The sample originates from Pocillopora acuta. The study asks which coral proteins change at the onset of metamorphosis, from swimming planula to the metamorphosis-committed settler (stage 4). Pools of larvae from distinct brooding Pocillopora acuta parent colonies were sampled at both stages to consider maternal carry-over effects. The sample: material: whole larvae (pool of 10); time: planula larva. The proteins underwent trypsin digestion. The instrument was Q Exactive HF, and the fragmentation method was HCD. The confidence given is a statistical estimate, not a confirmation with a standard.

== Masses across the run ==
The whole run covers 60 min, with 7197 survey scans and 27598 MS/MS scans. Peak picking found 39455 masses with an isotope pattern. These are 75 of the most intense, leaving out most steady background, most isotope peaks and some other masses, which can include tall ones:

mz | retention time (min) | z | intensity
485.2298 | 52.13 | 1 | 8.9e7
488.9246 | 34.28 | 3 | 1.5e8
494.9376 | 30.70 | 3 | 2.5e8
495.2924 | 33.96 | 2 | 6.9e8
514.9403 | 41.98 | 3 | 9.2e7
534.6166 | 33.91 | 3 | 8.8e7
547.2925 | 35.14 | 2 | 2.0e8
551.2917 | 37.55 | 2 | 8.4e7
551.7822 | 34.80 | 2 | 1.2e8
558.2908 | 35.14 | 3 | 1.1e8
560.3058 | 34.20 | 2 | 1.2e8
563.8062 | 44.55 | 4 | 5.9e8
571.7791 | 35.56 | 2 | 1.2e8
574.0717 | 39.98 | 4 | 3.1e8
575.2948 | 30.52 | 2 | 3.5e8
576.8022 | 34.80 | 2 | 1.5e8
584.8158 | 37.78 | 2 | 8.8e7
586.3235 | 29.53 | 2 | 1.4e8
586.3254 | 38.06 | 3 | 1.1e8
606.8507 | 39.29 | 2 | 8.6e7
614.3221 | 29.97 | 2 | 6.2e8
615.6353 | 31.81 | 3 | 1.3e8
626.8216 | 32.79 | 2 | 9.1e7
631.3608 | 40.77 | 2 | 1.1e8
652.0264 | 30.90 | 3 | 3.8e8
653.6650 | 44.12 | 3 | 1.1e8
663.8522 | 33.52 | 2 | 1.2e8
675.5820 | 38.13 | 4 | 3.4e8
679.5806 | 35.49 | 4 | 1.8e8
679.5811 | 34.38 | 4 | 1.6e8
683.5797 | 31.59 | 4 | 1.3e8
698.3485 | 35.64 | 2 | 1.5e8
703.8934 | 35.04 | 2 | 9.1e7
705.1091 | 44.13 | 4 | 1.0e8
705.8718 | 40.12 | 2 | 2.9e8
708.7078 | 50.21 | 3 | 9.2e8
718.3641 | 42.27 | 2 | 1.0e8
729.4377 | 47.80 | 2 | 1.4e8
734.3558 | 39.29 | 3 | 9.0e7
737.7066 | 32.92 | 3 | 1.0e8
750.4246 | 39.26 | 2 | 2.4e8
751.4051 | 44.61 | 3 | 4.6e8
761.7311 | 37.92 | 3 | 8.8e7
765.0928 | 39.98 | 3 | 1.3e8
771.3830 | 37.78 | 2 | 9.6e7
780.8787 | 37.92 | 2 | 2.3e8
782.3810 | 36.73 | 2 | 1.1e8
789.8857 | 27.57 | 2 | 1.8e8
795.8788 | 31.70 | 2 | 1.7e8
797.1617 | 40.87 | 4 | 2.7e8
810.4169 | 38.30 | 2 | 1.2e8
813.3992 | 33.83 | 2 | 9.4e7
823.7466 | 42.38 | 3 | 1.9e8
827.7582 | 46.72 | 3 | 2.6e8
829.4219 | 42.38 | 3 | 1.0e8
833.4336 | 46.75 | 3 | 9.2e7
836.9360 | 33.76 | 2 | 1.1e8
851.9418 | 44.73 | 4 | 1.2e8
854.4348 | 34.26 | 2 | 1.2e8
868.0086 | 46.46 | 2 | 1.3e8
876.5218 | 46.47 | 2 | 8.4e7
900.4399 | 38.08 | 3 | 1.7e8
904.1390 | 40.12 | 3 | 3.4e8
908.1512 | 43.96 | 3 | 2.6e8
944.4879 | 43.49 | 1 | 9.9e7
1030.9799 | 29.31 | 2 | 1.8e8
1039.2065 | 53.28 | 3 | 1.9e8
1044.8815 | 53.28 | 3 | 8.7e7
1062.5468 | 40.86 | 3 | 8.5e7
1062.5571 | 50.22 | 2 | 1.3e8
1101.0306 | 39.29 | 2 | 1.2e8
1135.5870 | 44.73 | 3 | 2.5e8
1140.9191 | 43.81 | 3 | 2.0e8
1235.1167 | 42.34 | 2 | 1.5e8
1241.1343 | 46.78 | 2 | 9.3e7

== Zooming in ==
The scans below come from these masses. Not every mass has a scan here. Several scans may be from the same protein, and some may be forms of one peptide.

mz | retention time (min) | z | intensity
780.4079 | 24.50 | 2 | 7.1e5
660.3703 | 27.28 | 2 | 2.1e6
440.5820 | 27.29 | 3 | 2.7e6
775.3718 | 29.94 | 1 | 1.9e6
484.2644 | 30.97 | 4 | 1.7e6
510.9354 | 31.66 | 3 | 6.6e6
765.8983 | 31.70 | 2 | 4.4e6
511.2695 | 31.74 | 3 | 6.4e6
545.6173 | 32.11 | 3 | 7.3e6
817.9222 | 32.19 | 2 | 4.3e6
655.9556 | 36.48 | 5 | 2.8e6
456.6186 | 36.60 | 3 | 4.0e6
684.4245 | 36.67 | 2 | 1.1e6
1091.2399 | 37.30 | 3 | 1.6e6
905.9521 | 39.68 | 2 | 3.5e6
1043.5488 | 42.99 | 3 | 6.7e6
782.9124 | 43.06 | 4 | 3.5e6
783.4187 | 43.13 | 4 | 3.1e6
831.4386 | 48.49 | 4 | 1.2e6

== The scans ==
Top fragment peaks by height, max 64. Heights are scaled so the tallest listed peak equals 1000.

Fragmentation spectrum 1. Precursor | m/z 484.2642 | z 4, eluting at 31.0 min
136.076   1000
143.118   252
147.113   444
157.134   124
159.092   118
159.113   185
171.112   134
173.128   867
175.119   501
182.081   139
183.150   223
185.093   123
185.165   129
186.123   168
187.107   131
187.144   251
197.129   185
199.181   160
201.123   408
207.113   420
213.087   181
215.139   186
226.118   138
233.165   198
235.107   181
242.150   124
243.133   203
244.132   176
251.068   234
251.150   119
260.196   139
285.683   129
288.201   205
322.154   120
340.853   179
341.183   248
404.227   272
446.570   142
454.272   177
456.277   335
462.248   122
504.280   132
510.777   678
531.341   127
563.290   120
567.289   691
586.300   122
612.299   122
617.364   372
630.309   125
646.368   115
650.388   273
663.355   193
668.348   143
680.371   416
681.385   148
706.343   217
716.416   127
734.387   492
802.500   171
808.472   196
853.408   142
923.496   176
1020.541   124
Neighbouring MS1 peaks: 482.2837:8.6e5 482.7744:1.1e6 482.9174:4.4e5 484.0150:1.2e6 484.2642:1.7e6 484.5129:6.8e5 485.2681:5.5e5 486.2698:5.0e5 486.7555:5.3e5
Explained peaks:
  175.119 y1 +R
  404.227 y4 +GAT
  567.289 y5 +Y
  680.371 y6 +L
  808.472 y7 +K
  923.496 y8 +D
  462.248 y8^2+
  1020.541 y9 +P
  510.777 y9^2+
  340.853 y9^3+
  668.348 y12^2+ +DSL
  171.112 b2 +AV
  563.290 b11^2+
  663.355 y6-17
  143.118 a2
  341.183 int(PDK)
  136.076 imm. Y
Assignment: AVKDAIDSLPDKLYGATR isolated at M+1
Probability: 0.99
Alternatives: none found

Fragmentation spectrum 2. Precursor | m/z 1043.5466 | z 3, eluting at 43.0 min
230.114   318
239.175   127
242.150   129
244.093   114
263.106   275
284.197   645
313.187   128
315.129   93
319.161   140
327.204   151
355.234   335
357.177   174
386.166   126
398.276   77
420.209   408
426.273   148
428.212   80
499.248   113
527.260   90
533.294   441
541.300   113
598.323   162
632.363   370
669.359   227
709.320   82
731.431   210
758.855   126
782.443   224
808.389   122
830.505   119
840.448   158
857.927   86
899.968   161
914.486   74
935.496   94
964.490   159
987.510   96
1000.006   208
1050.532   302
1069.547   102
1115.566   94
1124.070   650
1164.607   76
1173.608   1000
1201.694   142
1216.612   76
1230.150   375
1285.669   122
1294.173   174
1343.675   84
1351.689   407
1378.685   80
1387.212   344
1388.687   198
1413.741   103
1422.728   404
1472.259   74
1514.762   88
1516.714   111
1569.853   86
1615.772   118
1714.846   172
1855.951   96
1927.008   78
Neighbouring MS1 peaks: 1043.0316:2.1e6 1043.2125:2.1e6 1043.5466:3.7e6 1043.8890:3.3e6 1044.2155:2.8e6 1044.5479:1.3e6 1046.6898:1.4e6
Explained peaks:
  319.161 y3 +DGK
  420.209 y4 +T
  533.294 y5 +I
  632.363 y6 +V
  731.431 y7 +V
  830.505 y8 +V
  1201.694 y12
  1413.741 y14 +PD
  1569.853 y15 +R
  899.968 y18^2+ +GGD
  964.490 y19^2+ +E
  1000.006 y20^2+ +A
  1050.532 y21^2+ +T
  1124.070 y22^2+ +F
  1173.608 y23^2+ +V
  1230.150 y24^2+ +I
  1294.173 y25^2+ +Q
  1351.689 y26^2+ +D
  1387.212 y27^2+ +A
  1422.728 y28^2+ +A
  1472.259 y29^2+ +V
  284.197 b3 +ALV
  355.234 b4 +A
  426.273 b5 +A
  541.300 b6 +D
  669.359 b7 +Q
  782.443 b8 +I
  1115.566 y22-17^2+
  1164.607 y23-18^2+
  1285.669 y25-17^2+
  1378.685 y27-17^2+
  398.276 a5
  242.150 int(QI)
  244.093 int(DQ)
  313.187 int(NVV)
  315.129 int(ADQ)
  357.177 int(DQI)
  386.166 int(AADQ)
  428.212 int(ADQI)
Assignment: ALVAADQIVFTAEGGDRPDASNVVVVITDGK isolated at M+1
Probability: 0.99
Alternatives: none found

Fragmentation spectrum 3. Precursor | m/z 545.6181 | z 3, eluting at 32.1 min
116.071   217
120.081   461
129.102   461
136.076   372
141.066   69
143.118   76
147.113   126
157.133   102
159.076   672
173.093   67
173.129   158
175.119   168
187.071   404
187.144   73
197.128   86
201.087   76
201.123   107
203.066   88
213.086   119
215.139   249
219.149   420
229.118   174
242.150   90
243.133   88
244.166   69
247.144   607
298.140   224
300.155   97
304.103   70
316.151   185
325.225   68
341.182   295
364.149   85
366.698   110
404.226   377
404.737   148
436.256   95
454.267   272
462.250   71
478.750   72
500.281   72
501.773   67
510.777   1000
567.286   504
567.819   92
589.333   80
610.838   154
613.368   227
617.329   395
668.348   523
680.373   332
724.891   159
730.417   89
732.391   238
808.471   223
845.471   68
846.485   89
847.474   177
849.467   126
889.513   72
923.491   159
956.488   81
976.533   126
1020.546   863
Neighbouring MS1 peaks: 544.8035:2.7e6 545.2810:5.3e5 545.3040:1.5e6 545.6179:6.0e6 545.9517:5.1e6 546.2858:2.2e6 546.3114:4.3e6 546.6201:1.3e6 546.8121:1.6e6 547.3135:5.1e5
Explained peaks:
  175.119 y1 +R
  404.226 y4 +GAT
  567.286 y5 +Y
  680.373 y6 +L
  808.471 y7 +K
  404.737 y7^2+
  923.491 y8 +D
  462.250 y8^2+
  1020.546 y9 +P
  510.777 y9^2+
  610.838 y11^2+ +SL
  668.348 y12^2+ +D
  724.891 y13^2+ +I
  187.071 b2 +DA
  300.155 b3 +I
  501.773 y9-18^2+
  159.076 a2
  173.093 int(AT)
  173.129 int(SL-28)
  201.123 int(SL)
  203.066 int(DS)
  213.086 int(PD)
  229.118 int(ID)
  298.140 int(IDS-18)
  316.151 int(IDS)
  341.182 int(PDK)
  454.267 int(LPDK)
  617.329 int(PDKLY)
  136.076 imm. Y
Assignment: DAIDSLPDKLYGATR
Probability: 0.99
Alternatives: none found

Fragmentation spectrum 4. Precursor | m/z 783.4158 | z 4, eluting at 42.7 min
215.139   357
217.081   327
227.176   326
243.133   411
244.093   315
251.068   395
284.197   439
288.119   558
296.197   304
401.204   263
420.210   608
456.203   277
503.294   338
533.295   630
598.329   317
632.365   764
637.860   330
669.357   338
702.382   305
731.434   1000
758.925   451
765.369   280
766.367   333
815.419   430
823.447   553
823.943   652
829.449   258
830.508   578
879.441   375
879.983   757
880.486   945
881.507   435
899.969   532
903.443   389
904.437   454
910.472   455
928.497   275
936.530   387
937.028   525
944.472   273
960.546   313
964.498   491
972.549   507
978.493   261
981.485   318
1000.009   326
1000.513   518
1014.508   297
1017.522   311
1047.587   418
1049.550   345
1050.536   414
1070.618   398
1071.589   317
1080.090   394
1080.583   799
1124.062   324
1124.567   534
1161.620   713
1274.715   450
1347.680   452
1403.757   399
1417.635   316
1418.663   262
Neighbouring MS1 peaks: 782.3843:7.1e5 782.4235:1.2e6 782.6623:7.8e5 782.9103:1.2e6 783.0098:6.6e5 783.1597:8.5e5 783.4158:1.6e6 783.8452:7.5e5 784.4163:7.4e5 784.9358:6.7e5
Explained peaks:
  420.210 y4
  533.295 y5 +I
  632.365 y6 +V
  731.434 y7 +V
  830.508 y8 +V
  899.969 y18^2+
  964.498 y19^2+ +E
  1000.009 y20^2+ +A
  1050.536 y21^2+ +T
  1124.062 y22^2+ +F
  284.197 b3 +ALV
  669.357 b7
  881.507 b9 +IV
  244.093 int(EGG)
  1000.513 y20^2+ 13C
  1124.567 y22^2+ 13C
Assignment: ALVAADQIVFTAEGGDRPDASNVVVVITDGK isolated at M+3
Probability: 0.90
Alternatives: none found

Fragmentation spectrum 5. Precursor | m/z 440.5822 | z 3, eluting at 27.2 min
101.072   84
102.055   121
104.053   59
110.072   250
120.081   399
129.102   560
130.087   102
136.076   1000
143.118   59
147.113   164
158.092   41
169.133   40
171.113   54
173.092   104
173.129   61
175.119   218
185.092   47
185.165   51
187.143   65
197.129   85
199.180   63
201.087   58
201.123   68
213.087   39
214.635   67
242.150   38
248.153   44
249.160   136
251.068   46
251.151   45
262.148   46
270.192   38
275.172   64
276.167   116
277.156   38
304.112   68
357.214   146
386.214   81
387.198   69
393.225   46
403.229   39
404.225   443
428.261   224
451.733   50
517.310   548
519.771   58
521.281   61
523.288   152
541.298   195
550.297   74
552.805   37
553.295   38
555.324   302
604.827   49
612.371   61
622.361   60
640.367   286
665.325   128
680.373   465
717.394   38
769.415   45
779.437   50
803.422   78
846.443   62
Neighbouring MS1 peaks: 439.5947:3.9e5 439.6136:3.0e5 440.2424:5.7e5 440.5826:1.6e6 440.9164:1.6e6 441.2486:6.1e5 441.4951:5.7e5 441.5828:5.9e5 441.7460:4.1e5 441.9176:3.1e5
Explained peaks:
  175.119 y1 +R
  276.167 y2 +T
  404.225 y3 +Q
  517.310 y4 +L
  680.373 y5 +Y
  779.437 y6 +V
  357.214 b3 +KLD
  541.298 b5 +PS
  640.367 b6 +V
  158.092 y1-17
  386.214 y3-18
  387.198 y3-17
  523.288 b5-18
  262.148 b5-18^2+
  622.361 b6-18
  612.371 a6
  185.092 int(PS)
  213.087 int(DP)
  242.150 int(LQ)
  249.160 int(YL-28)
  277.156 int(YL)
  101.072 imm. Q
  136.076 imm. Y
Assignment: KLDPSVYLQTR
Probability: 0.99
Alternatives: none found

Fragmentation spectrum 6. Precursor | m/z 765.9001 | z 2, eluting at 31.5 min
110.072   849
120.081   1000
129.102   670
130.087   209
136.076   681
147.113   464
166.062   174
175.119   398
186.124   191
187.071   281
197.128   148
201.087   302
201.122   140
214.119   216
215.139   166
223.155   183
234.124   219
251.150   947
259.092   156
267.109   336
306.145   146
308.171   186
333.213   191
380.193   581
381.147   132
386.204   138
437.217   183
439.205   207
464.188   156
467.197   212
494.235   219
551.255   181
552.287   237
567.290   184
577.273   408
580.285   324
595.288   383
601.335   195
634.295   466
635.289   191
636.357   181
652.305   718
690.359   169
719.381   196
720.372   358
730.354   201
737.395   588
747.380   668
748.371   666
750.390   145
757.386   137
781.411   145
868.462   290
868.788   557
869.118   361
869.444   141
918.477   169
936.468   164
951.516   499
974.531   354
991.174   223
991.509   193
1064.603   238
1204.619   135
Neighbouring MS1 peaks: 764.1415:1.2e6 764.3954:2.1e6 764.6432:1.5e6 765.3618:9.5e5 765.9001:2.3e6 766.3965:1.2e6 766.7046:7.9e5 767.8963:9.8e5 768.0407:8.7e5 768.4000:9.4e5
Explained peaks:
  147.113 y1 +K
  333.213 y3 +SV
  781.411 y7
  951.516 y9 +GL
  1064.603 y10 +L
  601.335 y11^2+ +H
  737.395 y14^2+ +GQS
  467.197 b5
  580.285 b6 +L
  750.390 b8 +GL
  129.102 y1-18
  130.087 y1-17
  918.477 b10-18
  439.205 a5
  552.287 a6
  757.386 precursor-17^2+
  308.171 int(HLG)
  110.072 imm. H
  120.081 imm. F
Assignment: GGQSHLGLSVFDSVK
Probability: 0.99
Alternatives: none found

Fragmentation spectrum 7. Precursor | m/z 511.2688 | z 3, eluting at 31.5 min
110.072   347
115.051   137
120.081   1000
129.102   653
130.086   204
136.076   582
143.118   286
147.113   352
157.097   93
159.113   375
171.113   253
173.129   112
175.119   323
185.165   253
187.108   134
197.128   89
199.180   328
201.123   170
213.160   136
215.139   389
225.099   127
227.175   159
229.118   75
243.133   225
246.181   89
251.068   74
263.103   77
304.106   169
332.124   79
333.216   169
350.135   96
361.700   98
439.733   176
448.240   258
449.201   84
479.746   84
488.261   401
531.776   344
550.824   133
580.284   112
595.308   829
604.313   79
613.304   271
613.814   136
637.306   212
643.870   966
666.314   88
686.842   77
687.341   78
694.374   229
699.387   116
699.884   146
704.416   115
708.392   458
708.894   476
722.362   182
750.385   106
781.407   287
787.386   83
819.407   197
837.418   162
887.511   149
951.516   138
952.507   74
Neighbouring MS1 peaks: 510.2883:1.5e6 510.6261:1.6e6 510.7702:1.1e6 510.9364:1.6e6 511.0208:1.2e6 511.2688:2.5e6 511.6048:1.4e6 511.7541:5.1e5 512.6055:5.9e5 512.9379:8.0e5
Explained peaks:
  147.113 y1 +K
  246.181 y2 +V
  333.216 y3 +S
  448.240 y4 +D
  595.308 y5 +F
  694.374 y6 +V
  781.407 y7 +S
  951.516 y9 +GL
  115.051 b2 +GG
  580.284 b6
  637.306 b7 +G
  750.385 b8 +L
  837.418 b9 +S
  129.102 y1-18
  130.086 y1-17
  225.099 b3-18
  819.407 b9-18
  332.124 int(FDS-18)
  350.135 int(FDS)
  449.201 int(SVFD)
  110.072 imm. H
  120.081 imm. F
Assignment: GGQSHLGLSVFDSVK isolated at M+1
Probability: 0.99
Alternatives: none found

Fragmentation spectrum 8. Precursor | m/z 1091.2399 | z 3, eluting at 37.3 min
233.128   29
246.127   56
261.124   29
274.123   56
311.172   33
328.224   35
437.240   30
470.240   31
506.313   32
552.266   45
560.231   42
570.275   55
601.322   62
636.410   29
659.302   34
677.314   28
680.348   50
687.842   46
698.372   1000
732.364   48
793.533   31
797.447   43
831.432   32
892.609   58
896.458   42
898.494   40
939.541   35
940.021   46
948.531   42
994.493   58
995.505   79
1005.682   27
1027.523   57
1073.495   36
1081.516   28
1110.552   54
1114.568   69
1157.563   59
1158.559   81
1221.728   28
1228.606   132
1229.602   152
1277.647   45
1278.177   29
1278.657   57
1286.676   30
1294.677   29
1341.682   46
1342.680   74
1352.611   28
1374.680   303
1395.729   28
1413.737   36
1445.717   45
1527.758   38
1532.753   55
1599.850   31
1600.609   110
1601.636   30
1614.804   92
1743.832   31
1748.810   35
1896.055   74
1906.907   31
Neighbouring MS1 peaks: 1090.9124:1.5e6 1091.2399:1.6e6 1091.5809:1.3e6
Explained peaks:
  601.322 y5
  698.372 y6 +P
  797.447 y7 +V
  898.494 y8 +T
  1027.523 y9 +E
  1114.568 y10 +S
  1277.647 y11 +Y
  1374.680 y12 +P
  687.842 y12^2+
  1445.717 y13 +A
  1532.753 y14 +S
  1748.810 y16 +SE
  793.533 b7
  892.609 b8 +V
  1005.682 b9 +L
  1896.055 b19
  948.531 b19^2+
  1286.676 b25^2+
  1073.495 y21-18^2+
  940.021 b19-17^2+
  1278.177 b25-17^2+
  233.128 int(PY-28)
  261.124 int(PY)
  311.172 int(PNV)
  437.240 int(PPLE)
  552.266 int(PPLED)
  636.410 int(PNVLLV)
  677.314 int(PYSETV)
  1278.657 y11 13C
Assignment: KKPNVLLVLTDGATASESAPYSETVPPLEDK isolated at M+2
Probability: 0.90
Alternatives: none found

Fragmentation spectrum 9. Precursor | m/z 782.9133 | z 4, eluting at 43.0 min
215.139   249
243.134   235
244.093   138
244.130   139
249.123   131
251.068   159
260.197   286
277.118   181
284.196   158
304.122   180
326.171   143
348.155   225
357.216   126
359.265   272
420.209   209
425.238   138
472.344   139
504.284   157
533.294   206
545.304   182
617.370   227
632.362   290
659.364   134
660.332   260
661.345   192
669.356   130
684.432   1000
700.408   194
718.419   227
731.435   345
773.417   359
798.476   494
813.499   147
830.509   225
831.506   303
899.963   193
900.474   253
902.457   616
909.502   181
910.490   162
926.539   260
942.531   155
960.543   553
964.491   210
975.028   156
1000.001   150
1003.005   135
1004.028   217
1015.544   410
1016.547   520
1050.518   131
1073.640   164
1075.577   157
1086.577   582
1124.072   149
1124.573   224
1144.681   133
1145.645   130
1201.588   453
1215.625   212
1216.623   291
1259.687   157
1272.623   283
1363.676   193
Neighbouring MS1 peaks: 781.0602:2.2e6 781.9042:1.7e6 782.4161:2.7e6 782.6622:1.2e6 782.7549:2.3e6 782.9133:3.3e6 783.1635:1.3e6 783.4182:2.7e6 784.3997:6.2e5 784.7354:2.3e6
Explained peaks:
  420.209 y4
  533.294 y5 +I
  632.362 y6 +V
  731.435 y7 +V
  830.509 y8 +V
  899.963 y18^2+
  964.491 y19^2+ +E
  1000.001 y20^2+ +A
  1050.518 y21^2+ +T
  1124.072 y22^2+ +F
  284.196 b3 +ALV
  669.356 b7
  357.216 y7-18^2+
  831.506 y8 13C
  1124.573 y22^2+ 13C
Assignment: ALVAADQIVFTAEGGDRPDASNVVVVITDGK isolated at M+1
Probability: 0.90
Alternatives: none found

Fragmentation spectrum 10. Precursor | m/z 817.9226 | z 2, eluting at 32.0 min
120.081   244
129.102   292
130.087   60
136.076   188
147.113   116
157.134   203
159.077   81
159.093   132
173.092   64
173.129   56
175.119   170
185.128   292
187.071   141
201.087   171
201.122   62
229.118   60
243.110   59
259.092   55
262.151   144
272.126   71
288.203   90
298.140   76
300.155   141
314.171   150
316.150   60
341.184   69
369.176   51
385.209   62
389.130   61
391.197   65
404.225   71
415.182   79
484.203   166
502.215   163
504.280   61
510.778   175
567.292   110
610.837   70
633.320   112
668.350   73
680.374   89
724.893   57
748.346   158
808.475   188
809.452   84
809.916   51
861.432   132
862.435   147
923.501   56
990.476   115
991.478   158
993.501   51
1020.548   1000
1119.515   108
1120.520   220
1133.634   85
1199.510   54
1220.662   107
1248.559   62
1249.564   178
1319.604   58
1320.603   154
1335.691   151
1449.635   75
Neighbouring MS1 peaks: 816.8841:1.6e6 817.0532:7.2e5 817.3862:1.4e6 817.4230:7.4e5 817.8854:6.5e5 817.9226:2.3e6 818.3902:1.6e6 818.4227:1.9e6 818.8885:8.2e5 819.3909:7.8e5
Same neutral mass as scan 3, in a different charge state and at about the same time. Shared peaks include that scan's y6, y7, y8, y9, y9^2+, y11^2+, y12^2+ and y13^2+.
Explained peaks:
  175.119 y1 +R
  404.225 y4 +GAT
  567.292 y5 +Y
  680.374 y6 +L
  808.475 y7 +K
  923.501 y8 +D
  1020.548 y9 +P
  510.778 y9^2+
  1133.634 y10 +L
  1220.662 y11 +S
  610.837 y11^2+
  1335.691 y12 +D
  668.350 y12^2+
  724.893 y13^2+ +I
  187.071 b2 +DA
  300.155 b3 +I
  415.182 b4 +D
  502.215 b5 +S
  484.203 b5-18
  159.077 a2
  173.092 int(AT)
  173.129 int(SL-28)
  201.122 int(SL)
  229.118 int(ID)
  298.140 int(IDS-18)
  316.150 int(IDS)
  341.184 int(PDK)
  136.076 imm. Y
Assignment: DAIDSLPDKLYGATR
Probability: 0.99
Alternatives: none found
Likely interfering peptide: LAEAEEELDELESR [z=2] - b2 185.128, y2 262.151, b3 314.171, b4 385.209, y3 391.197, y4 504.280, y5 633.320, y6 748.346, y7 861.432, y8 990.476, y9 1119.515, y10 1248.559, y11 1319.604

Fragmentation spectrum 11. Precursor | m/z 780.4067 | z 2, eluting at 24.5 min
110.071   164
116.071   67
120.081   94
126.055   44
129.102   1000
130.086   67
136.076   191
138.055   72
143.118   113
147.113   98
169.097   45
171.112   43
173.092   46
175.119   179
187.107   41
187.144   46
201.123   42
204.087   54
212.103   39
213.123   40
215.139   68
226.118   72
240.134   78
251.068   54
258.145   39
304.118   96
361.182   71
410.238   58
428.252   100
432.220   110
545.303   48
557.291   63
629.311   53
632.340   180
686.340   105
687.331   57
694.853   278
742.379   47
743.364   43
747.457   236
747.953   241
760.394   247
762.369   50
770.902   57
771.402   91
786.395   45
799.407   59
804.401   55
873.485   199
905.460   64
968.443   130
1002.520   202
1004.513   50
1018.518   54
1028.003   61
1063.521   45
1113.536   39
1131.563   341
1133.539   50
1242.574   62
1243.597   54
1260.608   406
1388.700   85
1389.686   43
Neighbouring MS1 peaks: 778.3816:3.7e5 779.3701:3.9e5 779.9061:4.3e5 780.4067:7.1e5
Explained peaks:
  175.119 y1 +R
  361.182 y3 +GE
  432.220 y4 +A
  545.303 y5 +I
  632.340 y6 +S
  760.394 y7 +Q
  873.485 y8 +L
  1002.520 y9 +E
  1131.563 y10 +E
  1260.608 y11 +E
  1388.700 y12 +K
  694.853 y12^2+
  171.112 b2 +GI
  428.252 b4 +KE
  557.291 b5 +E
  686.340 b6 +E
  742.379 y7-18
  743.364 y7-17
  410.238 b4-18
  143.118 a2
  770.902 precursor-18^2+
  771.402 precursor-17^2+
  201.123 int(SI)
  240.134 int(KE-18)
  258.145 int(KE)
Assignment: GIKEEELQSIAGER isolated at M+1
Probability: 0.99
Alternatives: none found

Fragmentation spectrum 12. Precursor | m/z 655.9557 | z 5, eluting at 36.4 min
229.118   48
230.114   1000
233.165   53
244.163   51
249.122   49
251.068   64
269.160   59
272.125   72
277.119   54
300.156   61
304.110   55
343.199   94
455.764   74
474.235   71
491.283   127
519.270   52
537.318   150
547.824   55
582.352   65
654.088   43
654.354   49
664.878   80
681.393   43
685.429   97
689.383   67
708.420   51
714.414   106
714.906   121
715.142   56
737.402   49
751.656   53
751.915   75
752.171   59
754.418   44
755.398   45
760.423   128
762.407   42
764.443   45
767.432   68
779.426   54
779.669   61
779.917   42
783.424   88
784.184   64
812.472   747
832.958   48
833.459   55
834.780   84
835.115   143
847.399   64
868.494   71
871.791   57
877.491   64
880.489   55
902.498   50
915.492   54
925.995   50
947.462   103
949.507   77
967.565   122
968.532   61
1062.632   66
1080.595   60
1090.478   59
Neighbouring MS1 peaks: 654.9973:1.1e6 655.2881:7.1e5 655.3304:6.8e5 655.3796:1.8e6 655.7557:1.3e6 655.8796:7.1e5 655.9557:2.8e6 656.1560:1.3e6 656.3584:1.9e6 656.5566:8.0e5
Explained peaks:
  582.352 y5
  754.418 y7 +TA
  455.764 y9^2+ +GV
  491.283 y10^2+ +A
  547.824 y11^2+ +I
  664.878 y13^2+ +SF
  714.414 y14^2+ +V
  812.472 y16^2+ +PV
  689.383 y20^3+
  834.780 y24^3+
  272.125 b3 +AAE
  737.402 y7-17
  755.398 b7-18
  835.115 y24^3+ 13C
Assignment: AAEFLLQHNQGENAKPVVSFIAGVTAPPGRR isolated at M+1
Probability: 0.80
Alternatives: none found

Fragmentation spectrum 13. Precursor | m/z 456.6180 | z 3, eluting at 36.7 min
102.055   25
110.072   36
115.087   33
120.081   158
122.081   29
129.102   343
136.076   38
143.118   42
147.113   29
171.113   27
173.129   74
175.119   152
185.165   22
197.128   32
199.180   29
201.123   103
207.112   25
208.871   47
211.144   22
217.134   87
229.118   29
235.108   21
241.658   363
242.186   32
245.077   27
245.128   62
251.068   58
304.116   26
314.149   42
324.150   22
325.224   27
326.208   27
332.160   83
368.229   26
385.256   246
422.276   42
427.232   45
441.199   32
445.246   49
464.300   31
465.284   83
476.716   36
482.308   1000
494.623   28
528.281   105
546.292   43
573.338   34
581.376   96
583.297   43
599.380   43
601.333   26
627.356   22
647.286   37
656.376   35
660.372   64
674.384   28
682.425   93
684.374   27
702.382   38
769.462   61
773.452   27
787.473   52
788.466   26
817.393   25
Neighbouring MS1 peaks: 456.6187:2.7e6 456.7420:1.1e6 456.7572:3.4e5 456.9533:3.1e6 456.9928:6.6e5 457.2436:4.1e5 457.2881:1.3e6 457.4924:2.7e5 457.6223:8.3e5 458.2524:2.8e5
Explained peaks:
  175.119 y1 +R
  385.256 y3 +PL
  482.308 y4 +P
  241.658 y4^2+
  581.376 y5 +V
  682.425 y6 +T
  242.186 b2 +IK
  573.338 b5 +PFS
  787.473 b7 +LT
  368.229 y3-17
  464.300 y4-18
  465.284 y4-17
  769.462 b7-18
  173.129 int(SL-28)
  197.128 int(VP)
  201.123 int(SL)
  207.112 int(FS-28)
  211.144 int(PL)
  217.134 int(PF-28)
  235.108 int(FS)
  245.128 int(PF)
  314.149 int(PFS-18)
  332.160 int(PFS)
  445.246 int(PFSL)
  546.292 int(PFSLT)
  120.081 imm. F
Assignment: IKPFSLTVPPLR
Probability: 0.99
Alternatives: none found

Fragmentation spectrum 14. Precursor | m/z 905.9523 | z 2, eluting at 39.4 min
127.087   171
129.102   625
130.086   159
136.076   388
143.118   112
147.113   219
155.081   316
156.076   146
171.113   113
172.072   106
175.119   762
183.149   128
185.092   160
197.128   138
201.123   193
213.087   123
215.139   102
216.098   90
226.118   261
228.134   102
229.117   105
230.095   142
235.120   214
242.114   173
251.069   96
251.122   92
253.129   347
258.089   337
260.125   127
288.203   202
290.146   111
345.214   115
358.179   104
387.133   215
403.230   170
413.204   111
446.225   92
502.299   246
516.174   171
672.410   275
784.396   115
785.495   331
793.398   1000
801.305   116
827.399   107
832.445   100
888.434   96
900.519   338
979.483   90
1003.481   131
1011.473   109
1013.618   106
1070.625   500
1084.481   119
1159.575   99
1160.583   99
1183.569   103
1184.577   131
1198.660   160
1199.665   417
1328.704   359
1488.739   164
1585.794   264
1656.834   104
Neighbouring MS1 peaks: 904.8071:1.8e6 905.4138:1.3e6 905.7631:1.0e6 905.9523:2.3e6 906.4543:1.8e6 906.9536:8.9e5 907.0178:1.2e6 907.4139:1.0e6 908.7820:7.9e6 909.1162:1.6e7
Explained peaks:
  175.119 y1 +R
  290.146 y2 +D
  403.230 y3 +I
  502.299 y4 +V
  672.410 y6 +GI
  785.495 y7 +L
  900.519 y8 +D
  1070.625 y10 +GL
  1199.665 y11 +E
  1328.704 y12 +E
  1488.739 y13 +C(+57.02)
  1585.794 y14 +P
  793.398 y14^2+
  1656.834 y15 +A
  155.081 b2 +GP
  226.118 b3 +A
  784.396 y14-18^2+
  127.087 a2
  143.118 int(GL-28)
  171.113 int(GL)
  201.123 int(LD-28)
  229.117 int(LD)
  230.095 int(PC(+57.02)-28)
  258.089 int(PC(+57.02))
  387.133 int(PC(+57.02)E)
  516.174 int(PC(+57.02)EE)
Assignment: GPAPC(+57.02)EEGLDLGIVIDR
Probability: 0.99
Alternatives: none found

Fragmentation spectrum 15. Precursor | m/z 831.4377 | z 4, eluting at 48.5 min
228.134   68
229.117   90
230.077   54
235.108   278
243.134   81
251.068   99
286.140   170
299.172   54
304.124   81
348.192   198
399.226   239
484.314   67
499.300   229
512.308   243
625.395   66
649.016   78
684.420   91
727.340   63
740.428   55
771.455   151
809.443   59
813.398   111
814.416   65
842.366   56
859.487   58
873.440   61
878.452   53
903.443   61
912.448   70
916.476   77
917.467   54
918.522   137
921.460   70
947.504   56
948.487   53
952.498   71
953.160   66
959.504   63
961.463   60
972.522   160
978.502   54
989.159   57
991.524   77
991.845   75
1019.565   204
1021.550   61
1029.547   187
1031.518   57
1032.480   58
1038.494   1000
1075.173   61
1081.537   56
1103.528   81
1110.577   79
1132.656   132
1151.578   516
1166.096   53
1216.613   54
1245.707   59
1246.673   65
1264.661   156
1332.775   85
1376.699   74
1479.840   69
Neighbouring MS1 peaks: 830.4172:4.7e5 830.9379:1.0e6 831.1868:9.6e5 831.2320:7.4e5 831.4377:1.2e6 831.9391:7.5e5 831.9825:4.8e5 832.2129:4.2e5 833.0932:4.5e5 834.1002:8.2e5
Explained peaks:
  499.300 y4
  684.420 y6 +GK
  771.455 y7 +S
  918.522 y8 +F
  1019.565 y9 +T
  1132.656 y10 +I
  1245.707 y11 +I
  1332.775 y12 +S
  1479.840 y13 +F
  740.428 y13^2+
  859.487 y15^2+ +TH
  972.522 y17^2+ +PE
  1110.577 y19^2+ +FE
  991.845 y25^3+
  1029.547 y26^3+ +L
  235.108 b2 +SF
  348.192 b3 +L
  921.460 b15^2+
  1038.494 b17^2+ +FS
  1151.578 b19^2+ +II
  1166.096 y20-17^2+
  912.448 b15-18^2+
  228.134 int(QV)
  229.117 int(VQ(+0.98))
Assignment: SFLVQ(+0.98)FIHQFEPETHFSIITFSGKPQVR isolated at M+2
Probability: 0.45
Alternatives: SFLVQFIHQFEPETHFSIITFSGKPQVR isolated at M+3 (prob. 0.40)
A deamidated peptide is hard to tell from a heavier isotope of the unmodified one.

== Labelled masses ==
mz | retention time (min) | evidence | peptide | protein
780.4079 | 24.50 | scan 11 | GIKEEELQSIAGER isolated at M+1 | a variant or close relative of VWFA domain-containing protein (A0AAU9WPZ2)
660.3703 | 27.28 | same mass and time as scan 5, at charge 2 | KLDPSVYLQTR | VWFA domain-containing protein (A0AAU9WPZ2)
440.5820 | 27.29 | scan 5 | KLDPSVYLQTR | VWFA domain-containing protein (A0AAU9WPZ2)
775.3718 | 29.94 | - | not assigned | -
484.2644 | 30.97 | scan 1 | AVKDAIDSLPDKLYGATR isolated at M+1 | VWFA domain-containing protein (A0AAU9WPZ2)
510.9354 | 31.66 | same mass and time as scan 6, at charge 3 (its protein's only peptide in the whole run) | GGQSHLGLSVFDSVK | Succinate--CoA ligase [ADP/GDP-forming] subunit alpha, mitochondrial (A0A3M6TAX3) (rests on one peptide)
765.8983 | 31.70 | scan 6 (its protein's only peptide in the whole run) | GGQSHLGLSVFDSVK | Succinate--CoA ligase [ADP/GDP-forming] subunit alpha, mitochondrial (A0A3M6TAX3) (rests on one peptide)
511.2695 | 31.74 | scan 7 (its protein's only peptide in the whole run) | GGQSHLGLSVFDSVK isolated at M+1 | Succinate--CoA ligase [ADP/GDP-forming] subunit alpha, mitochondrial (A0A3M6TAX3) (rests on one peptide)
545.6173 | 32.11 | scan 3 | DAIDSLPDKLYGATR | VWFA domain-containing protein (A0AAU9WPZ2)
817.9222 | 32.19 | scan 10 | DAIDSLPDKLYGATR | VWFA domain-containing protein (A0AAU9WPZ2)
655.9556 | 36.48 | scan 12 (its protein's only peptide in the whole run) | AAEFLLQHNQGENAKPVVSFIAGVTAPPGRR isolated at M+1 (uncertain) | Succinate--CoA ligase [ADP/GDP-forming] subunit alpha, mitochondrial (A0A3M6TAX3), if the peptide is right (rests on one peptide)
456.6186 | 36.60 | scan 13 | IKPFSLTVPPLR | VWFA domain-containing protein (A0AAU9WPZ2)
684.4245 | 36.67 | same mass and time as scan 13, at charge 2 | IKPFSLTVPPLR | VWFA domain-containing protein (A0AAU9WPZ2)
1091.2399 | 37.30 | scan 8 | KKPNVLLVLTDGATASESAPYSETVPPLEDK isolated at M+2 | VWFA domain-containing protein (A0AAU9WPZ2)
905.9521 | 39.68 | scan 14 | GPAPC(+57.02)EEGLDLGIVIDR | VWFA domain-containing protein (A0AAU9WPZ2)
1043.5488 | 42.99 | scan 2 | ALVAADQIVFTAEGGDRPDASNVVVVITDGK isolated at M+1 | VWFA domain-containing protein (A0AAU9WPZ2)
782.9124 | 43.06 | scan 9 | ALVAADQIVFTAEGGDRPDASNVVVVITDGK isolated at M+1 | VWFA domain-containing protein (A0AAU9WPZ2)
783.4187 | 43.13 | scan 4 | ALVAADQIVFTAEGGDRPDASNVVVVITDGK isolated at M+3 | VWFA domain-containing protein (A0AAU9WPZ2)
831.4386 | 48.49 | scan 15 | SFLVQ(+0.98)FIHQFEPETHFSIITFSGKPQVR isolated at M+2 (uncertain) | VWFA domain-containing protein (A0AAU9WPZ2)

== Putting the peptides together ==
- Scans 1, 2, 3, 4, 5, 8, 9, 10, 11, 13, 14 and 15: 9 peptides of VWFA domain-containing protein (PMEA_00009228, A0AAU9WPZ2, Pocillopora meandrina) or of its close relatives.